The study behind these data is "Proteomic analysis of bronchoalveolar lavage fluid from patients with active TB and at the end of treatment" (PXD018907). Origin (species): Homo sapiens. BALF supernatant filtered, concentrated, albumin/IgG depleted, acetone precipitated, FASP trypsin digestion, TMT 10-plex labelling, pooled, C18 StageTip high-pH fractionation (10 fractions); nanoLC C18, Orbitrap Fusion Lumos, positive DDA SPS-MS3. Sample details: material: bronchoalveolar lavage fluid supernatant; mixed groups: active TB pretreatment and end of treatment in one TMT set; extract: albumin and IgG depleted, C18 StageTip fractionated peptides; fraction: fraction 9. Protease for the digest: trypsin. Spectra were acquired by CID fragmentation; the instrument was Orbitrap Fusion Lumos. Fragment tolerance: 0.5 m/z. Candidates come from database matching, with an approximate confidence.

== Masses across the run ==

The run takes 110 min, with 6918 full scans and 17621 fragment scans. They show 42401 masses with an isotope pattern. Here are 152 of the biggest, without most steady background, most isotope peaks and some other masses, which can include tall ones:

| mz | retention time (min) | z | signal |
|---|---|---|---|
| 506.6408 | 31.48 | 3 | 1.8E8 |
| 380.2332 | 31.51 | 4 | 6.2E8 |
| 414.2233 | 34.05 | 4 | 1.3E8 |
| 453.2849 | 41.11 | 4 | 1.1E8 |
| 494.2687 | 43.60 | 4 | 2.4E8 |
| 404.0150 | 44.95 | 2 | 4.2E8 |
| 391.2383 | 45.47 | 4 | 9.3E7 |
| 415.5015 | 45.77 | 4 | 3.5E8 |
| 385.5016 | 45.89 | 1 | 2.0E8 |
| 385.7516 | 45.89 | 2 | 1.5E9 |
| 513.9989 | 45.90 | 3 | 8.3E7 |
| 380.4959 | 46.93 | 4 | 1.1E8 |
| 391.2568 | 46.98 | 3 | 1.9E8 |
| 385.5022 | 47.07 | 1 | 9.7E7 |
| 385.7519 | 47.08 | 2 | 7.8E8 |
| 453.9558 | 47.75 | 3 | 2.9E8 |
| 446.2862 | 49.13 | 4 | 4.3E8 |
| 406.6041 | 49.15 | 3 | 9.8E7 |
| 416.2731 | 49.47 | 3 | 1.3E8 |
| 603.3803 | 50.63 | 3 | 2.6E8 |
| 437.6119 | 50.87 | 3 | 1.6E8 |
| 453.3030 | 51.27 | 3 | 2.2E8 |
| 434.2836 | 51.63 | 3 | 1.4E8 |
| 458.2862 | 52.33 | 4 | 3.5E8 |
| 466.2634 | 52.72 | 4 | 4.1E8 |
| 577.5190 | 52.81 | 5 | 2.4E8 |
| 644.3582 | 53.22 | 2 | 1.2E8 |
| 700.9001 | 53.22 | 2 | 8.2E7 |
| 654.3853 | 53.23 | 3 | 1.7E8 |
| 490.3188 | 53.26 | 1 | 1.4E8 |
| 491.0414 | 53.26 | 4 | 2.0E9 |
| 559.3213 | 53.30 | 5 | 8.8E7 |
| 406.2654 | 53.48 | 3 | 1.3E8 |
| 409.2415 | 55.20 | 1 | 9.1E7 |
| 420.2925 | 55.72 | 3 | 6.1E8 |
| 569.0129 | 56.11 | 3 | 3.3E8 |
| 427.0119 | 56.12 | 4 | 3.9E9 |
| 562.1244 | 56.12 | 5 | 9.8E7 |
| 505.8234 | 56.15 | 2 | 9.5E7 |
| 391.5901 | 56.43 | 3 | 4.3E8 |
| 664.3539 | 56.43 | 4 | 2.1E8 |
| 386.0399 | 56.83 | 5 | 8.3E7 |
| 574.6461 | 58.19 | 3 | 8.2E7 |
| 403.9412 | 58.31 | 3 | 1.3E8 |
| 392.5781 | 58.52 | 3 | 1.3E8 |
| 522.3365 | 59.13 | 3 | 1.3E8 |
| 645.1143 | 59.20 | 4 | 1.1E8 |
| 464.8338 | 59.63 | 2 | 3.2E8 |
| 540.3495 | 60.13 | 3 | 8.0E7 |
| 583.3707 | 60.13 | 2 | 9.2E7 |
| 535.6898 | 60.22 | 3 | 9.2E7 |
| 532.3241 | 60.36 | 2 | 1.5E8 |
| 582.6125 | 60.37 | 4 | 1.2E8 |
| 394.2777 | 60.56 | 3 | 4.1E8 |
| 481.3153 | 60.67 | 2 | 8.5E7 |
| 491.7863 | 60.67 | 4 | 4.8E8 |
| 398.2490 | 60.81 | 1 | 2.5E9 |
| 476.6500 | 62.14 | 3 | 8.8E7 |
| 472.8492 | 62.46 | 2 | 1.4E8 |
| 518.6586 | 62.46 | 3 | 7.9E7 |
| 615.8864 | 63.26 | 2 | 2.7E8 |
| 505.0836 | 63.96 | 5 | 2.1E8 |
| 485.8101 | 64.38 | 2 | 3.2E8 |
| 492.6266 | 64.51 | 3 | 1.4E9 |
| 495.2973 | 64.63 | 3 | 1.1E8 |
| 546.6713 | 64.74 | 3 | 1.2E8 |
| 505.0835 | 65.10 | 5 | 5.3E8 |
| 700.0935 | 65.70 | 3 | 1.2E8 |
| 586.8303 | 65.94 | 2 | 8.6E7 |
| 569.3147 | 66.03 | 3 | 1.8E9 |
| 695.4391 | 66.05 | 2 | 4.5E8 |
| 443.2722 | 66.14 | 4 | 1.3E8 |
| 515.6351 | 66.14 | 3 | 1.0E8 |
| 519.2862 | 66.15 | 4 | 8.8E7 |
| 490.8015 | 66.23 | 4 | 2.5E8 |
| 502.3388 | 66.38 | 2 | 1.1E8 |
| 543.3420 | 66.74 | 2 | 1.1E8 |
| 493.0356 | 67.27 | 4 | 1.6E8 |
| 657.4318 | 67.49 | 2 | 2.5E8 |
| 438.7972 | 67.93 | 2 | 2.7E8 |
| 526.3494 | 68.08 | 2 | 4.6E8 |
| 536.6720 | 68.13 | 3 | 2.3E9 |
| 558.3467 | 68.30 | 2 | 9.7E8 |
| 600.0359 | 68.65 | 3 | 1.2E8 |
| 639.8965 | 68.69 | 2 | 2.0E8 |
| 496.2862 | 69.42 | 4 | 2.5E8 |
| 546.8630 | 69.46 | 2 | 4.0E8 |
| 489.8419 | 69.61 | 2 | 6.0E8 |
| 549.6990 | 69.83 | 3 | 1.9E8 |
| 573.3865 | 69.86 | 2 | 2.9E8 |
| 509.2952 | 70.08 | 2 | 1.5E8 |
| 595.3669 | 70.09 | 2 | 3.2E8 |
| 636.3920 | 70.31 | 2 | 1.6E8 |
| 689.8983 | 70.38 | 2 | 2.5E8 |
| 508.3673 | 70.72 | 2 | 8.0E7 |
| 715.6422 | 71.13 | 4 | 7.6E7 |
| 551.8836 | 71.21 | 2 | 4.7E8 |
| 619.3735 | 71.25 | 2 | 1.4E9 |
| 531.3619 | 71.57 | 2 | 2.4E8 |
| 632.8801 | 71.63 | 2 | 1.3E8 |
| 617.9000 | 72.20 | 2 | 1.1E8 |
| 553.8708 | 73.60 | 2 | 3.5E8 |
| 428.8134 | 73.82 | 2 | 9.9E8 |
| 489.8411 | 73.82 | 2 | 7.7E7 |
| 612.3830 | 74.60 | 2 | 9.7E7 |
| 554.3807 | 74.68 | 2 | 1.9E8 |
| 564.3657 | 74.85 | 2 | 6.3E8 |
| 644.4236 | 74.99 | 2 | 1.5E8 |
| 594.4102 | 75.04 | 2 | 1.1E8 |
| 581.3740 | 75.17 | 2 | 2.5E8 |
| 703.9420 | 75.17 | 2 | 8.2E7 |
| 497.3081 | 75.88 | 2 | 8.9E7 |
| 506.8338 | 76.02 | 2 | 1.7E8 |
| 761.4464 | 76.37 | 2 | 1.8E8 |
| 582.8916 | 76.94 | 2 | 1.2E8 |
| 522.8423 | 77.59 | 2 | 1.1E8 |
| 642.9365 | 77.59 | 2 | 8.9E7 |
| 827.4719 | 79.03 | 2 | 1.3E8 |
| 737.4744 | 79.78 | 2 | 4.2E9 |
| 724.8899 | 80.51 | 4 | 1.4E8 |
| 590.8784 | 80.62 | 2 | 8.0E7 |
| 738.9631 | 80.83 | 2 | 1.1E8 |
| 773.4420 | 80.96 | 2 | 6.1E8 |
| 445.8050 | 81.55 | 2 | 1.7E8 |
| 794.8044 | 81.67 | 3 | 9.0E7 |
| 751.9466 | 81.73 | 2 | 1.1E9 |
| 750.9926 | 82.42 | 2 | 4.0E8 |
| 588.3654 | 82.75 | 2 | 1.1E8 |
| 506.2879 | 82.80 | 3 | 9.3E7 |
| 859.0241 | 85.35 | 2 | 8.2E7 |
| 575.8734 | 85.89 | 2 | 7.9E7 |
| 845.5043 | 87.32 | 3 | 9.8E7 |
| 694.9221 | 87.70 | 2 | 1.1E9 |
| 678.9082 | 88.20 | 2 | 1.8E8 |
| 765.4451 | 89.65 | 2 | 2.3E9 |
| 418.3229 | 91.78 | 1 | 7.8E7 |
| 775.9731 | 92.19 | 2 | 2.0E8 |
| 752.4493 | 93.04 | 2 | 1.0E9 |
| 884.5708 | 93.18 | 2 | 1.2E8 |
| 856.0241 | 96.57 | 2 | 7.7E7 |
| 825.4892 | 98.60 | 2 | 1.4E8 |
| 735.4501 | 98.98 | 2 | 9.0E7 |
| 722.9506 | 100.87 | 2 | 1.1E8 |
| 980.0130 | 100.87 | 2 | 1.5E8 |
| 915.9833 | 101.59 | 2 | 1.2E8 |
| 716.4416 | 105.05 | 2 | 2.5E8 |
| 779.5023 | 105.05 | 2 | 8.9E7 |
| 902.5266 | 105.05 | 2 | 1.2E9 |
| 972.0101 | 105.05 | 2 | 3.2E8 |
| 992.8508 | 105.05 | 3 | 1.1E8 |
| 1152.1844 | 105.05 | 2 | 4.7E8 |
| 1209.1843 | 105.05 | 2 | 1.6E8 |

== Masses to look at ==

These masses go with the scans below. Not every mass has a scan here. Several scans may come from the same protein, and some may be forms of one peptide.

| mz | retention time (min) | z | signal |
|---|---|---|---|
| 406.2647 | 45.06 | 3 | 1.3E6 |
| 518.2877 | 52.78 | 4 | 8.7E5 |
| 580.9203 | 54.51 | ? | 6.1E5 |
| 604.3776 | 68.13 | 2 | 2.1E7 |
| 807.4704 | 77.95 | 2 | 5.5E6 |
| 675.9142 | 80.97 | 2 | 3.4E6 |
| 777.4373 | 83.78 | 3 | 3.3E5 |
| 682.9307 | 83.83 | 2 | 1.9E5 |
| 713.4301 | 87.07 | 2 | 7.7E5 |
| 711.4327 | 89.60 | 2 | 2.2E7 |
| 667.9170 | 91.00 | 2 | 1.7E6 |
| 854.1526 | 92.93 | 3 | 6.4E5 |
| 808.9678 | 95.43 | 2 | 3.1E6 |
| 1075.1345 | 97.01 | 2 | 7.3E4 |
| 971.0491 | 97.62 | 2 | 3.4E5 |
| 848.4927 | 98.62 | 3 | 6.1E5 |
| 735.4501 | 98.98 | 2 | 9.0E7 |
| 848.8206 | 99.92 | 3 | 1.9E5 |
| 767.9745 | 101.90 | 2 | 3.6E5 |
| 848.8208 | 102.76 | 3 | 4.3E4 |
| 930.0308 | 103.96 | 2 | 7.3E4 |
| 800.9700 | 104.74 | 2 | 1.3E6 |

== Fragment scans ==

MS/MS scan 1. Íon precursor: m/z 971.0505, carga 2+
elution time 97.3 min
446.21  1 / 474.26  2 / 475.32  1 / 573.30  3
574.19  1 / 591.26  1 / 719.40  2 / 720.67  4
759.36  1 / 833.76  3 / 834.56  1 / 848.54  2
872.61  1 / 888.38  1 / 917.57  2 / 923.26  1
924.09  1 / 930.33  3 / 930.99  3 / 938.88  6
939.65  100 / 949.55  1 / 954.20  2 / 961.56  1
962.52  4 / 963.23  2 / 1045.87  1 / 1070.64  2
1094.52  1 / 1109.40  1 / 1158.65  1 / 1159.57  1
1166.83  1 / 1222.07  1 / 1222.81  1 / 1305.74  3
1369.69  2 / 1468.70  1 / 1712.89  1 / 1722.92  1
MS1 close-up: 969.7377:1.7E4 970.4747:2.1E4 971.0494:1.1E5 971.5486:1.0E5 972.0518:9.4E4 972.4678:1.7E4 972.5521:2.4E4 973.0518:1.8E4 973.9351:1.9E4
Hits:
1. [+229.1629]-PFVFLM[+15.9949]IEQNTK[+229.1629], 90%
What each peak is: 719.40 is y4; 720.67 is b4; 833.76 is b5; 834.56 is b5 M+1

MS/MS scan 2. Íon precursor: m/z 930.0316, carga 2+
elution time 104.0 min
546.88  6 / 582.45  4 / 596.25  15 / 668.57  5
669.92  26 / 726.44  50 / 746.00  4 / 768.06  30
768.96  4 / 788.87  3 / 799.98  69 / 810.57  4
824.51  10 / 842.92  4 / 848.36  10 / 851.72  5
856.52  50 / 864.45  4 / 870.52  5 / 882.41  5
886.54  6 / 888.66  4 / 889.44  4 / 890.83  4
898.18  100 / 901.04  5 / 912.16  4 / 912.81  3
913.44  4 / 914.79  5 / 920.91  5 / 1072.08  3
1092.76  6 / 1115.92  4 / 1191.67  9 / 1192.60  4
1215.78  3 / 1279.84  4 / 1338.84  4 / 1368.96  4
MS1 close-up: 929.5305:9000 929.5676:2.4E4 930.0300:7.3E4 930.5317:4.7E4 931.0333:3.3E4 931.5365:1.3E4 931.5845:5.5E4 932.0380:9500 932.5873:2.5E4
Hits:
1. [+229.1629]-FNK[+229.1629]PFVFLM[+15.9949]IE, 99%
What each peak is: 596.25 is b6²⁺; 668.57 is y5; 669.92 is b7²⁺; 726.44 is b8²⁺; 799.98 is b9²⁺; 848.36 is b3 or b10-NH3²⁺; 856.52 is b10²⁺; 1092.76 is b5; 1191.67 is b6; 1192.60 is b6 M+1; 1338.84 is b7; 1368.96 is y9

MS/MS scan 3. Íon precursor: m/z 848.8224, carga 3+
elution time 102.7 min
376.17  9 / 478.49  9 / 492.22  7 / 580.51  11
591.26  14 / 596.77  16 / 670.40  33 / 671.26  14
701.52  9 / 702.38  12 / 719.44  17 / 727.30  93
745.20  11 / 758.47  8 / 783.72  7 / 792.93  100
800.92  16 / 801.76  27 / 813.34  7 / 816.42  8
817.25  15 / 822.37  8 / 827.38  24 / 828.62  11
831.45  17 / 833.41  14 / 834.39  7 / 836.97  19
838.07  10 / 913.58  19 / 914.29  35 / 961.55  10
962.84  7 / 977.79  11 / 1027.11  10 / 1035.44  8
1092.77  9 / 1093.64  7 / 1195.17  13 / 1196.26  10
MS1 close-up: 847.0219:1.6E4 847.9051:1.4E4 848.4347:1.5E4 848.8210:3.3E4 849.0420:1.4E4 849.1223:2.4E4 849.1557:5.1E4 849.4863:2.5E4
Hits:
1. [+229.1629]-FN[+0.9840]K[+229.1629]PFVFLMIEQNTK[+229.1629], 98%
What each peak is: 376.17 is y1; 492.22 is b2; 591.26 is y3; 596.77 is b6²⁺; 670.40 is b7²⁺; 702.38 is y4-NH3; 719.44 is y4; 727.30 is b8²⁺; 783.72 is b9-H2O²⁺; 792.93 is b9²⁺; 831.45 is y5-NH3 or b3-H2O; 913.58 is b11²⁺; 961.55 is y6; 977.79 is b12²⁺; 1027.11 is y13²⁺; 1092.77 is y7

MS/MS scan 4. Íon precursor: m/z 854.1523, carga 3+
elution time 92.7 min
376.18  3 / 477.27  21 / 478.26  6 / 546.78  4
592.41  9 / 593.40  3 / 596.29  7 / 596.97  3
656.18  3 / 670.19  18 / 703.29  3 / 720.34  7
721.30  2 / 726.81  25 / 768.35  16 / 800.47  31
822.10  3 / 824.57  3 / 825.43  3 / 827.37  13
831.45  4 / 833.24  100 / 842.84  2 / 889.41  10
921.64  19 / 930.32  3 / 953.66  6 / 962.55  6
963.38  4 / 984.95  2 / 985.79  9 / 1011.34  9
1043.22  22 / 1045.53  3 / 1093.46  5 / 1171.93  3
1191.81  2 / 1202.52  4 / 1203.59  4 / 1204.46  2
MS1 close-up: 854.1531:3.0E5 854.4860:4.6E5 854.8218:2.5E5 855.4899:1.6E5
Against scan 3, the neutral mass is about 15.99 Da heavier. Shared peaks include scan 3's b6²⁺, b7²⁺, b8²⁺ and y1.
Hits:
1. [+229.1629]-FNK[+229.1629]PFVFLM[+15.9949]IEQN[+0.9840]TK[+229.1629], 95%
What each peak is: 376.18 is y1; 477.27 is y2; 478.26 is y2 M+1; 592.41 is y3; 593.40 is y3 M+1; 596.29 is b6²⁺; 670.19 is b7²⁺; 703.29 is y4-NH3; 720.34 is y4; 721.30 is y4 M+1; 726.81 is b8²⁺; 962.55 is y6; 963.38 is y6 M+1; 984.95 is b12²⁺; 1191.81 is b6

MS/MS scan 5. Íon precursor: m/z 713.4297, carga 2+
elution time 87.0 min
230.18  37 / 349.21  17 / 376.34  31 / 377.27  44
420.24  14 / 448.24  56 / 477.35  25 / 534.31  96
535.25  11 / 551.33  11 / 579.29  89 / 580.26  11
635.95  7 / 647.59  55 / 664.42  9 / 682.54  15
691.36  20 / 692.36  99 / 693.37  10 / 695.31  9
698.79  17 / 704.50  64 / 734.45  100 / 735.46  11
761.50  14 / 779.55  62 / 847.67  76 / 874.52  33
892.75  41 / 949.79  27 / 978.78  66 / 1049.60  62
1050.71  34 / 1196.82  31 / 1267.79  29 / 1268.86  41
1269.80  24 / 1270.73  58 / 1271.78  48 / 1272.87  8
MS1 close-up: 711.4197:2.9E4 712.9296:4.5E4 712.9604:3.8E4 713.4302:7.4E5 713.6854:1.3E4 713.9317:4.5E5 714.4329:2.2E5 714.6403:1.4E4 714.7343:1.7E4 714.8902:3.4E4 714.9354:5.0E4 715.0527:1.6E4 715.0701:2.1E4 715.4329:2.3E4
Hits:
1. [+229.1629]-FAMLSLGTK[+229.1629], 99%
What each peak is: 349.21 is a1; 376.34 is y1; 377.27 is b1; 420.24 is a2; 448.24 is b2; 477.35 is y2; 534.31 is y3; 535.25 is y3 M+1; 551.33 is a3; 579.29 is b3; 580.26 is b3 M+1; 647.59 is y4; 664.42 is a4; 692.36 is b4; 693.37 is b4 M+1; 704.50 is precursor-H2O²⁺; 734.45 is y5; 735.46 is y5 M+1; 761.50 is b5-H2O; 779.55 is b5; 847.67 is y6; 874.52 is b6-H2O; 892.75 is b6; 949.79 is b7; 978.78 is y7; 1049.60 is y8

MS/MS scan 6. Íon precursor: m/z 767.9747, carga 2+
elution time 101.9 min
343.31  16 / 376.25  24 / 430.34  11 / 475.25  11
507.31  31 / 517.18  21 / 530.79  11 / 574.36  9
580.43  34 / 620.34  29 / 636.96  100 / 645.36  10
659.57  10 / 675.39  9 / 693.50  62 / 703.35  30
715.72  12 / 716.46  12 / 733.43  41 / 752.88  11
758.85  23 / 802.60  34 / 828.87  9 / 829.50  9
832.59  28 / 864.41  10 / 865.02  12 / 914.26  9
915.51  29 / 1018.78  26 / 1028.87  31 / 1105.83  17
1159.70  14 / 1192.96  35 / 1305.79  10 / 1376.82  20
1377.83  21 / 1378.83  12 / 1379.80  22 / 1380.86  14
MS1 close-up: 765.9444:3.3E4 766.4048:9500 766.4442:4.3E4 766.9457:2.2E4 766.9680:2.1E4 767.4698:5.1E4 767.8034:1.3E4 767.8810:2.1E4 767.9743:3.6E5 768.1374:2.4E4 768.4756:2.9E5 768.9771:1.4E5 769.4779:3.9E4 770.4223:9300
Hits:
1. [+229.1629]-LSSWVLLMK[+229.1629], 99%
What each peak is: 343.31 is b1; 376.25 is y1; 430.34 is b2; 507.31 is y2; 517.18 is b3; 620.34 is y3; 675.39 is a4; 703.35 is b4; 716.46 is y4-NH3; 733.43 is y4; 758.85 is precursor-H2O²⁺; 802.60 is b5; 832.59 is y5; 915.51 is b6; 1018.78 is y6; 1028.87 is b7; 1105.83 is y7; 1159.70 is b8; 1192.96 is y8

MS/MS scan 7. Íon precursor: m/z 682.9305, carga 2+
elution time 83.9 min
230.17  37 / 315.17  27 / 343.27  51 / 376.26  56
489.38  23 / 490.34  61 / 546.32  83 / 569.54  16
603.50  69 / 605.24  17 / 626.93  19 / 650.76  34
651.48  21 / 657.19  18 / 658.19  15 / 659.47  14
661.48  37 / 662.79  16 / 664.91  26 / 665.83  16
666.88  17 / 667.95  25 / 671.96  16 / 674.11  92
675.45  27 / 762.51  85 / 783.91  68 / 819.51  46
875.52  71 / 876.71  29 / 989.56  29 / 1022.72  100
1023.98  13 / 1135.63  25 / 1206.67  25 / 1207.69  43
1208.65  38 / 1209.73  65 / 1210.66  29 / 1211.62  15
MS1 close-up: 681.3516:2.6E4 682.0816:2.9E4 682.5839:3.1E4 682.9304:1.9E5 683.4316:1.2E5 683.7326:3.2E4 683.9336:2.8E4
Hits:
1. [+229.1629]-LFLSEGLK[+229.1629], 99%
What each peak is: 315.17 is a1; 343.27 is b1; 376.26 is y1; 489.38 is y2; 490.34 is b2; 546.32 is y3; 603.50 is b3; 674.11 is precursor-H2O²⁺; 675.45 is y4; 762.51 is y5; 819.51 is b5; 875.52 is y6; 876.71 is y6 M+1; 989.56 is b7; 1022.72 is y7

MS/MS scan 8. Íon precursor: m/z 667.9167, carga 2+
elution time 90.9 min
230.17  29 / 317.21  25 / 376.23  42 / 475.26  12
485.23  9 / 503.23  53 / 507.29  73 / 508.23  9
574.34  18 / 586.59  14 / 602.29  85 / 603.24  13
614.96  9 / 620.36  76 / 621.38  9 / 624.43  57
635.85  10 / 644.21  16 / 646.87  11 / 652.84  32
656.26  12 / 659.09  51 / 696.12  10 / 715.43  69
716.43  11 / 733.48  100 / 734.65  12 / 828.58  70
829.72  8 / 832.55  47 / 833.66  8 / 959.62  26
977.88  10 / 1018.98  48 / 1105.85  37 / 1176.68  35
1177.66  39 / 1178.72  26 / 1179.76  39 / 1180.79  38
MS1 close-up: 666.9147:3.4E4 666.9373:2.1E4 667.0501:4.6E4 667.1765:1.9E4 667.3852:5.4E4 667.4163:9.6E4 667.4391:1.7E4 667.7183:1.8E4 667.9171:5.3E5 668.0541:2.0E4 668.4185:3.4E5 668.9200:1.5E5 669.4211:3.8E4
Relative to scan 6, this peptide measures about 200.12 Da lighter. The peaks in common include scan 6's y1, y2, y3, y4 and y5. Shifted by that mass: that scan's b3 to 317.21 (b1 here), b4 to 503.23 (b2 here), b5 to 602.29 (b3 here), b6 to 715.43 (b4 here), b7 to 828.58 (b5 here).
Hits:
1. [+229.1629]-SWVLLMK[+229.1629], 99%
What each peak is: 317.21 is b1; 376.23 is y1; 475.26 is a2; 485.23 is b2-H2O; 503.23 is b2; 507.29 is y2; 508.23 is y2 M+1; 574.34 is a3; 602.29 is b3; 603.24 is b3 M+1; 620.36 is y3; 621.38 is y3 M+1; 659.09 is precursor-H2O²⁺; 715.43 is b4; 733.48 is y4; 734.65 is y4 M+1; 828.58 is b5; 829.72 is b5 M+1; 832.55 is y5; 833.66 is y5 M+1; 959.62 is b6

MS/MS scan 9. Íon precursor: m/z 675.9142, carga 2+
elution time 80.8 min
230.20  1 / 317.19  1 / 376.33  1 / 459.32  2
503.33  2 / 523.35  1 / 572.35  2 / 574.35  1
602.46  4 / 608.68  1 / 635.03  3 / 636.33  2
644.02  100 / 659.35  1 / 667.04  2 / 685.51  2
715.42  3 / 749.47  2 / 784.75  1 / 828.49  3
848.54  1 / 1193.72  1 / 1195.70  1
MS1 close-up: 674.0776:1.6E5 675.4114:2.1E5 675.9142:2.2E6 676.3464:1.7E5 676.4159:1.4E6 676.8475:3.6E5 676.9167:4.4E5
Relative to scan 8, this peptide measures about 16.00 Da heavier. Recurring here: that scan's b1, b3, b4, b5 and y1. Moved by the same mass: that scan's y2 to 523.35, y4 to 749.47.
Hits:
1. [+229.1629]-SWVLLM[+15.9949]K[+229.1629], 90%
What each peak is: 317.19 is b1; 376.33 is y1; 523.35 is y2; 574.35 is a3; 602.46 is b3; 667.04 is precursor-H2O²⁺; 715.42 is b4; 749.47 is y4; 828.49 is b5

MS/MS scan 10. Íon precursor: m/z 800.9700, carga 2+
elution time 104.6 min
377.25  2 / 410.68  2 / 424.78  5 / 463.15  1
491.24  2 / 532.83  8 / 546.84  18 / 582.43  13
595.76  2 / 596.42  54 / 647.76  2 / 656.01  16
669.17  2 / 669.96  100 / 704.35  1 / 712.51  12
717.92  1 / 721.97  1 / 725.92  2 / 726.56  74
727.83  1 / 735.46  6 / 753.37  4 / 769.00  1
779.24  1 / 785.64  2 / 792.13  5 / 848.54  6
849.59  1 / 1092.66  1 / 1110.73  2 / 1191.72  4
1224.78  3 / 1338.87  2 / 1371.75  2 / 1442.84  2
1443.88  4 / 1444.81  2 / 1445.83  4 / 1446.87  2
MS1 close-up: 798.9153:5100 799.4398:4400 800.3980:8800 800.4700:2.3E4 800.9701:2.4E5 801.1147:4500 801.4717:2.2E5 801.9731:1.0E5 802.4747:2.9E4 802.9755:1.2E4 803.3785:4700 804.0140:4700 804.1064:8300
Against scan 2, this peptide measures about 258.12 Da lighter. Shared peaks include that scan's b6, b6²⁺, b7²⁺ and b8²⁺.
Hits:
1. [+229.1629]-FNK[+229.1629]PFVFLM, 99%
What each peak is: 377.25 is b1; 491.24 is b2; 546.84 is b5²⁺; 596.42 is b6²⁺; 669.96 is b7²⁺; 726.56 is b8²⁺; 735.46 is y6-H2O; 753.37 is y6; 792.13 is precursor-H2O²⁺; 848.54 is b3; 849.59 is b3 M+1; 1191.72 is b6; 1224.78 is y8

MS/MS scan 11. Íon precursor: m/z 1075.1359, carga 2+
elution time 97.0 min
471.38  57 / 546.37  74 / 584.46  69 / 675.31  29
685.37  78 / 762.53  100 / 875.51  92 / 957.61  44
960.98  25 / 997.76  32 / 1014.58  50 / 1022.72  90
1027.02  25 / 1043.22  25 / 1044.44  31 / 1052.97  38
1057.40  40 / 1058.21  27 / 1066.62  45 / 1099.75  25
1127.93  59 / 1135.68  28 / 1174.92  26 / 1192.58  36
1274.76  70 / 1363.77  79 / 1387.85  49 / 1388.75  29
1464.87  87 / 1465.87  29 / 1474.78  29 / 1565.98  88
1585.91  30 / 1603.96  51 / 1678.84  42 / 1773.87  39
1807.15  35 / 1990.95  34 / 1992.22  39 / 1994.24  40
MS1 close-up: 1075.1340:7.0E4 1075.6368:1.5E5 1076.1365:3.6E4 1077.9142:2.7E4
Relative to scan 7, this peptide measures about 784.41 Da heavier. Recurring here: scan 7's y3, y4, y5, y6 and y7. Moved by the same mass: that scan's b1 to 1127.93 (b9 here), b2 to 1274.76 (b10 here), b3 to 1387.85 (b11 here), b5 to 1603.96 (b13 here), b7 to 1773.87 (b15 here).
Hits:
1. [+229.1629]-LQLTTGNGLFLSEGLK[+229.1629], 99%
What each peak is: 471.38 is b2; 546.37 is y3; 584.46 is b3; 675.31 is y4; 685.37 is b4; 762.53 is y5; 875.51 is y6; 957.61 is b7; 1014.58 is b8; 1022.72 is y7; 1099.75 is a9; 1127.93 is b9; 1135.68 is y8; 1174.92 is y9-H2O; 1192.58 is y9; 1274.76 is b10; 1363.77 is y11; 1387.85 is b11; 1388.75 is b11 M+1; 1464.87 is y12; 1465.87 is y12 M+1; 1474.78 is b12; 1565.98 is y13; 1585.91 is b13-H2O; 1603.96 is b13; 1678.84 is y14; 1773.87 is b15; 1807.15 is y15

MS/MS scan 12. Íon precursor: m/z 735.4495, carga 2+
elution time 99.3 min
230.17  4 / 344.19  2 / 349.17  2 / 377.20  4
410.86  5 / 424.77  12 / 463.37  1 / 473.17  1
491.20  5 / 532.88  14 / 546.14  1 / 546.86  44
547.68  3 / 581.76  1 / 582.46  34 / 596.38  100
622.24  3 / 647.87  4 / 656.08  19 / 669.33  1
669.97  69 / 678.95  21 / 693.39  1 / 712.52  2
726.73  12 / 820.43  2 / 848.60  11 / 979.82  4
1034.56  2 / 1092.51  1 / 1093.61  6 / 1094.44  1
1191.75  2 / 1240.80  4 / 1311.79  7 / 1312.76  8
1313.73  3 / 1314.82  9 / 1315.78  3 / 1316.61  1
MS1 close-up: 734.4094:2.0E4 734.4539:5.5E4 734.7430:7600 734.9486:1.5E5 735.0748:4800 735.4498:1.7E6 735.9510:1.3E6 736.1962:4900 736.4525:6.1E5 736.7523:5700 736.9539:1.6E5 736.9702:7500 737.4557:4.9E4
Relative to scan 10, the neutral mass is about 131.04 Da lighter. The peaks in common include scan 10's b1, b2, b3, b5²⁺, b6, b6²⁺ and b7²⁺. Moved by the same mass: that scan's y6 to 622.24 (y5 here), y8 to 1093.61 (y7 here).
Hits:
1. [+229.1629]-FNK[+229.1629]PFVFL, 99%
What each peak is: 349.17 is a1; 377.20 is b1; 491.20 is b2; 546.86 is b5²⁺; 596.38 is b6²⁺; 622.24 is y5; 669.97 is b7²⁺; 726.73 is precursor-H2O²⁺; 820.43 is a3; 848.60 is b3; 979.82 is y6; 1093.61 is y7; 1094.44 is y7 M+1; 1191.75 is b6

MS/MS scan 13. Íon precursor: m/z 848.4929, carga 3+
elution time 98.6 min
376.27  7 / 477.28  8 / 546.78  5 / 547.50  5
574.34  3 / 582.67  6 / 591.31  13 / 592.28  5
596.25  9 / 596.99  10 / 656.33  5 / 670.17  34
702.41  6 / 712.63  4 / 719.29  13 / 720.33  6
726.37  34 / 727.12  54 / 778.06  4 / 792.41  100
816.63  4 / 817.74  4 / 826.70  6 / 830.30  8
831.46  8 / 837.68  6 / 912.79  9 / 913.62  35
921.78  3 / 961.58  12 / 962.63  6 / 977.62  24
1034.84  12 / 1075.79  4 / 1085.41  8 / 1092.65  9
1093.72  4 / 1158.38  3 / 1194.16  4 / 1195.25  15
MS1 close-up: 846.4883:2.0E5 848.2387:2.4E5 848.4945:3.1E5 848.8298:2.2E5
Against scan 3, the neutral mass is about 0.99 Da lighter. Recurring here: that scan's b7²⁺, y1, y3, y4 and y6.
Hits:
1. [+229.1629]-FNK[+229.1629]PFVFLMIEQNTK[+229.1629], 99%
What each peak is: 376.27 is y1; 477.28 is y2; 574.34 is y3-NH3; 591.31 is y3; 592.28 is y3 M+1; 596.25 is b6²⁺; 670.17 is b7²⁺; 702.41 is y4-NH3; 719.29 is y4; 720.33 is y4 M+1; 726.37 is y10²⁺ or b8²⁺; 792.41 is b9²⁺; 912.79 is b11²⁺; 961.58 is y6; 962.63 is y6 M+1; 1092.65 is b5 or y7

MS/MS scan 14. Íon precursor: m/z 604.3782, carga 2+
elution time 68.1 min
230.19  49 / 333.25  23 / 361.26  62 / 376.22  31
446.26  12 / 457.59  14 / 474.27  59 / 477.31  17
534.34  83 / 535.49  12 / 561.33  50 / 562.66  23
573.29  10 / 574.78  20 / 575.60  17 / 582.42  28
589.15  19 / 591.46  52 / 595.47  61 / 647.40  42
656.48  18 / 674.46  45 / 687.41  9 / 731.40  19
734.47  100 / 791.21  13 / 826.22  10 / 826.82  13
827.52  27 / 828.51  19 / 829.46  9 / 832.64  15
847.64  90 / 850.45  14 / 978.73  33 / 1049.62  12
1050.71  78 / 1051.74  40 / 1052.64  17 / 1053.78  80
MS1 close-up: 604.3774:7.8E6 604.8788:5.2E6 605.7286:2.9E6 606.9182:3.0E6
Relative to scan 5, the neutral mass is about 218.10 Da lighter. Recurring here: that scan's y1, y2, y3, y4, y5 and y6. Moved by the same mass: scan 5's b3 to 361.26 (b1 here), b4 to 474.27 (b2 here), b5 to 561.33 (b3 here), b6 to 674.46 (b4 here), b7 to 731.40 (b5 here).
Hits:
1. [+229.1629]-MLSLGTK[+229.1629], 99%
What each peak is: 333.25 is a1; 361.26 is b1; 376.22 is y1; 446.26 is a2; 474.27 is b2; 477.31 is y2; 534.34 is y3; 535.49 is y3 M+1; 561.33 is b3; 595.47 is precursor-H2O²⁺; 647.40 is y4; 656.48 is b4-H2O; 674.46 is b4; 731.40 is b5; 734.47 is y5; 847.64 is y6

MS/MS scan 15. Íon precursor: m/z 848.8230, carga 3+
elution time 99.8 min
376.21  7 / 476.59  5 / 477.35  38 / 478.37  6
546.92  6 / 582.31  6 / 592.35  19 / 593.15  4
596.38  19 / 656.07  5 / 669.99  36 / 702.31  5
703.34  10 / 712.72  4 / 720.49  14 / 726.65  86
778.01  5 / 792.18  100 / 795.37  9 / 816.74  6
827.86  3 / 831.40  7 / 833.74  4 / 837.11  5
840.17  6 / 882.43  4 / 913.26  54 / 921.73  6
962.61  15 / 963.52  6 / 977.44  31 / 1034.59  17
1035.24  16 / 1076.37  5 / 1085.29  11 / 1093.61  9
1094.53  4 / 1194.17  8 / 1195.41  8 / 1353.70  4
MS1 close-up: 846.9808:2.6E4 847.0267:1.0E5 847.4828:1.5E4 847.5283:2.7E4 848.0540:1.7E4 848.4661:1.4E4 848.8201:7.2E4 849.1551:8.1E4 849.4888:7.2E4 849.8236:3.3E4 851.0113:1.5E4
The same precursor as scan 3, but 3 min earlier. A modification may sit on another residue here, which would move the fragments between the two sites. Shared peaks include that scan's b6²⁺, b7²⁺, b11²⁺, b12²⁺ and y1.
Hits:
1. [+229.1629]-FNK[+229.1629]PFVFLMIEQN[+0.9840]TK[+229.1629], 98%
What each peak is: 376.21 is y1; 477.35 is y2; 478.37 is y2 M+1; 546.92 is b5²⁺; 592.35 is y3; 593.15 is y3 M+1; 596.38 is b6²⁺; 669.99 is b7²⁺; 703.34 is y4-NH3; 720.49 is y4; 726.65 is b8²⁺; 792.18 is b9²⁺; 913.26 is b11²⁺; 962.61 is y6; 963.52 is y6 M+1; 977.44 is b12²⁺; 1034.59 is b13²⁺; 1085.29 is b14²⁺; 1093.61 is y7; 1094.53 is y7 M+1; 1353.70 is y9

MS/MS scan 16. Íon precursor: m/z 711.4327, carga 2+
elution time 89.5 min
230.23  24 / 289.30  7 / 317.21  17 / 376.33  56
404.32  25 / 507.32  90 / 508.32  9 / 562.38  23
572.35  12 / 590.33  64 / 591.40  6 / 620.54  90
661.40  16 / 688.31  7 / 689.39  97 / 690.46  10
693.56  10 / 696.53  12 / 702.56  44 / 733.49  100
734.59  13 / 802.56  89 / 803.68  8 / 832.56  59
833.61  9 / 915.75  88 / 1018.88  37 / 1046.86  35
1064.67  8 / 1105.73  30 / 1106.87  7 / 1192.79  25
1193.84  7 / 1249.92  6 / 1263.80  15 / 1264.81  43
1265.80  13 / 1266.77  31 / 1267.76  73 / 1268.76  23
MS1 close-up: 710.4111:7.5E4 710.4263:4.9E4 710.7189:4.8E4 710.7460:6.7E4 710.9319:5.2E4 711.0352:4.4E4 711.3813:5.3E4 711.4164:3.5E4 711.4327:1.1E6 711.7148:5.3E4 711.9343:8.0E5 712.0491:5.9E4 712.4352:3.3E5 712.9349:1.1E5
Relative to scan 8, this peptide measures about 87.03 Da heavier. Recurring here: scan 8's b1, y2, y3, y4 and y5. Shifted by that mass: scan 8's b2 to 590.33 (b3 here), b3 to 689.39 (b4 here), b4 to 802.56 (b5 here), b5 to 915.75 (b6 here).
Hits:
1. [+229.1629]-SSWVLLMK[+229.1629], 99%
What each peak is: 289.30 is a1; 317.21 is b1; 376.33 is y1 or a2; 404.32 is b2; 507.32 is y2; 508.32 is y2 M+1; 562.38 is a3; 572.35 is b3-H2O; 590.33 is b3; 591.40 is b3 M+1; 620.54 is y3; 661.40 is a4; 689.39 is b4; 690.46 is b4 M+1; 702.56 is precursor-H2O²⁺; 733.49 is y4; 734.59 is y4 M+1; 802.56 is b5; 803.68 is b5 M+1; 832.56 is y5; 833.61 is y5 M+1; 915.75 is b6; 1018.88 is y6; 1105.73 is y7; 1106.87 is y7 M+1

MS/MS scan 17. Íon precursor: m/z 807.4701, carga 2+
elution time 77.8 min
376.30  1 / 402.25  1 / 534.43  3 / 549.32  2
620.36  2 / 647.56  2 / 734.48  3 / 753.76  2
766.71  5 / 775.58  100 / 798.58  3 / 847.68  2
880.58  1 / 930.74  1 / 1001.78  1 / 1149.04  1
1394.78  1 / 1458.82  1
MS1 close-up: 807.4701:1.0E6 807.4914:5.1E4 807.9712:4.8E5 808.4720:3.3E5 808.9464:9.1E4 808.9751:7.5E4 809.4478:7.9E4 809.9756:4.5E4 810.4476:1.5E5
Relative to scan 5, the neutral mass is about 188.08 Da heavier. Shared peaks include scan 5's y1, y3 and y5. Moved by the same mass: that scan's b4 to 880.58 (b6 here).
Hits:
1. [+229.1629]-TAFAM[+15.9949]LSLGTK[+229.1629], 90%
What each peak is: 376.30 is y1; 402.25 is b2; 534.43 is y3; 549.32 is b3; 620.36 is b4; 734.48 is y5; 798.58 is precursor-H2O²⁺; 880.58 is b6

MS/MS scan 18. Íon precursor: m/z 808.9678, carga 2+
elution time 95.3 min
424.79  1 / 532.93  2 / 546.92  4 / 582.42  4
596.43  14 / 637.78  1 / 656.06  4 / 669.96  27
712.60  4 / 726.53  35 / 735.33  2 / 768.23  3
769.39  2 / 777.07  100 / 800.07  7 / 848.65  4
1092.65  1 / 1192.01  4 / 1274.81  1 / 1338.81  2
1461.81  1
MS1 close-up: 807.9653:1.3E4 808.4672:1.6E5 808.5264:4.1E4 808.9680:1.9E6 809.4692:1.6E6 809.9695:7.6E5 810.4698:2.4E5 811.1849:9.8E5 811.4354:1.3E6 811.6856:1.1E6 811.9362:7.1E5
Against scan 10, the neutral mass is about 16.00 Da heavier. Recurring here: that scan's b3, b5²⁺, b6²⁺, b7²⁺ and b8²⁺.
Hits:
1. [+229.1629]-FNK[+229.1629]PFVFLM[+15.9949], 99%
What each peak is: 546.92 is b5²⁺; 596.43 is b6²⁺; 669.96 is b7²⁺; 726.53 is b8²⁺; 800.07 is precursor-H2O²⁺; 848.65 is b3; 1092.65 is b5; 1338.81 is b7

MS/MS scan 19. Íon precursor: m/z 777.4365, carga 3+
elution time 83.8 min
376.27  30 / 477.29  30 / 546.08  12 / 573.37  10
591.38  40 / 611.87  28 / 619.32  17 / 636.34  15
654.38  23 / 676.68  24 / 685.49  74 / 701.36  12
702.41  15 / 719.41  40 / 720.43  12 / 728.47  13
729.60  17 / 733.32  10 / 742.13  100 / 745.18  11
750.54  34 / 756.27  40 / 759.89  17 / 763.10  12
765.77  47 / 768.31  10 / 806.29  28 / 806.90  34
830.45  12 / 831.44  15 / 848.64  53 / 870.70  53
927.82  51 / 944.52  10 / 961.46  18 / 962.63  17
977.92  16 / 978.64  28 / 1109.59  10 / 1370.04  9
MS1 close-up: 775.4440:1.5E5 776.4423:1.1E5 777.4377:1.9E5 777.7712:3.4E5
Relative to scan 13, the neutral mass is about 213.17 Da lighter. Recurring here: that scan's y1, y2, y3, y4 and y6. Moved by the same mass, divided by the ion's charge: scan 13's b9²⁺ to 685.49.
Hits:
1. FNK[+229.1629]PFVFLM[+15.9949]IEQNTK[+229.1629], 99%
What each peak is: 376.27 is y1; 477.29 is y2; 573.37 is y3-H2O; 591.38 is y3; 619.32 is b3; 685.49 is b9²⁺; 701.36 is y4-H2O; 702.41 is y4-NH3; 719.41 is y4; 720.43 is y4 M+1; 728.47 is y14³⁺; 742.13 is b10²⁺; 806.90 is b11²⁺; 830.45 is y5-H2O; 831.44 is y5-NH3; 848.64 is y5; 870.70 is b12²⁺; 927.82 is b13²⁺; 944.52 is b6-H2O or y6-NH3; 961.46 is y6; 977.92 is b14²⁺; 1109.59 is b7

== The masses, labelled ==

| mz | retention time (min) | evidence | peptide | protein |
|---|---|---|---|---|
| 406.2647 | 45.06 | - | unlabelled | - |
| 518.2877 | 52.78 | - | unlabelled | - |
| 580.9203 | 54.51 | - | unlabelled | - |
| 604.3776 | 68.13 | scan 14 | [+229.1629]-MLSLGTK[+229.1629] | SERPINA1 (or a close relative) |
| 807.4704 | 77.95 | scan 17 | [+229.1629]-TAFAM[+15.9949]LSLGTK[+229.1629] | SERPINA1 |
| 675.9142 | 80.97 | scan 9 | [+229.1629]-SWVLLM[+15.9949]K[+229.1629] | SERPINA1 |
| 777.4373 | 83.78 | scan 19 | FNK[+229.1629]PFVFLM[+15.9949]IEQNTK[+229.1629] | SERPINA1 |
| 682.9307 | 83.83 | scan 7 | [+229.1629]-LFLSEGLK[+229.1629] | SERPINA1 |
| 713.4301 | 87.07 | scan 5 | [+229.1629]-FAMLSLGTK[+229.1629] | SERPINA1 (or a close relative) |
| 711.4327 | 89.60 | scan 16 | [+229.1629]-SSWVLLMK[+229.1629] | SERPINA1 |
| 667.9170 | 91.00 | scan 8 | [+229.1629]-SWVLLMK[+229.1629] | SERPINA1 |
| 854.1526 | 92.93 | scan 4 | [+229.1629]-FNK[+229.1629]PFVFLM[+15.9949]IEQN[+0.9840]TK[+229.1629] | SERPINA1 |
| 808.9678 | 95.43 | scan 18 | [+229.1629]-FNK[+229.1629]PFVFLM[+15.9949] | SERPINA1 |
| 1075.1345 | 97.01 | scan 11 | [+229.1629]-LQLTTGNGLFLSEGLK[+229.1629] | SERPINA1 |
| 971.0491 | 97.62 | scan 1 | [+229.1629]-PFVFLM[+15.9949]IEQNTK[+229.1629] | SERPINA1 |
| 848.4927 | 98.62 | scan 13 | [+229.1629]-FNK[+229.1629]PFVFLMIEQNTK[+229.1629] | SERPINA1 |
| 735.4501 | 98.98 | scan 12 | [+229.1629]-FNK[+229.1629]PFVFL | SERPINA1 |
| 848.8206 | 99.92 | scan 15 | [+229.1629]-FNK[+229.1629]PFVFLMIEQN[+0.9840]TK[+229.1629] | SERPINA1 |
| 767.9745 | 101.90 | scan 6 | [+229.1629]-LSSWVLLMK[+229.1629] | SERPINA1 |
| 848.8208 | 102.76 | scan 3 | [+229.1629]-FN[+0.9840]K[+229.1629]PFVFLMIEQNTK[+229.1629] | SERPINA1 |
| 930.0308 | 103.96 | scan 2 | [+229.1629]-FNK[+229.1629]PFVFLM[+15.9949]IE | SERPINA1 |
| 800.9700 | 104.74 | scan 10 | [+229.1629]-FNK[+229.1629]PFVFLM | SERPINA1 |

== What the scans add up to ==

- Scans 1, 2, 3, 4, 5, 6, 7, 8, 9, 10, 11, 12, 13, 14, 15, 16, 17, 18 and 19: 13 peptides of Alpha-1-antitrypsin (SERPINA1, P01009). These scans cover residues 83-93, 134-149, 259-267 and 390-404 of its 418 residues. 2 of the peptides could also come from a close relative.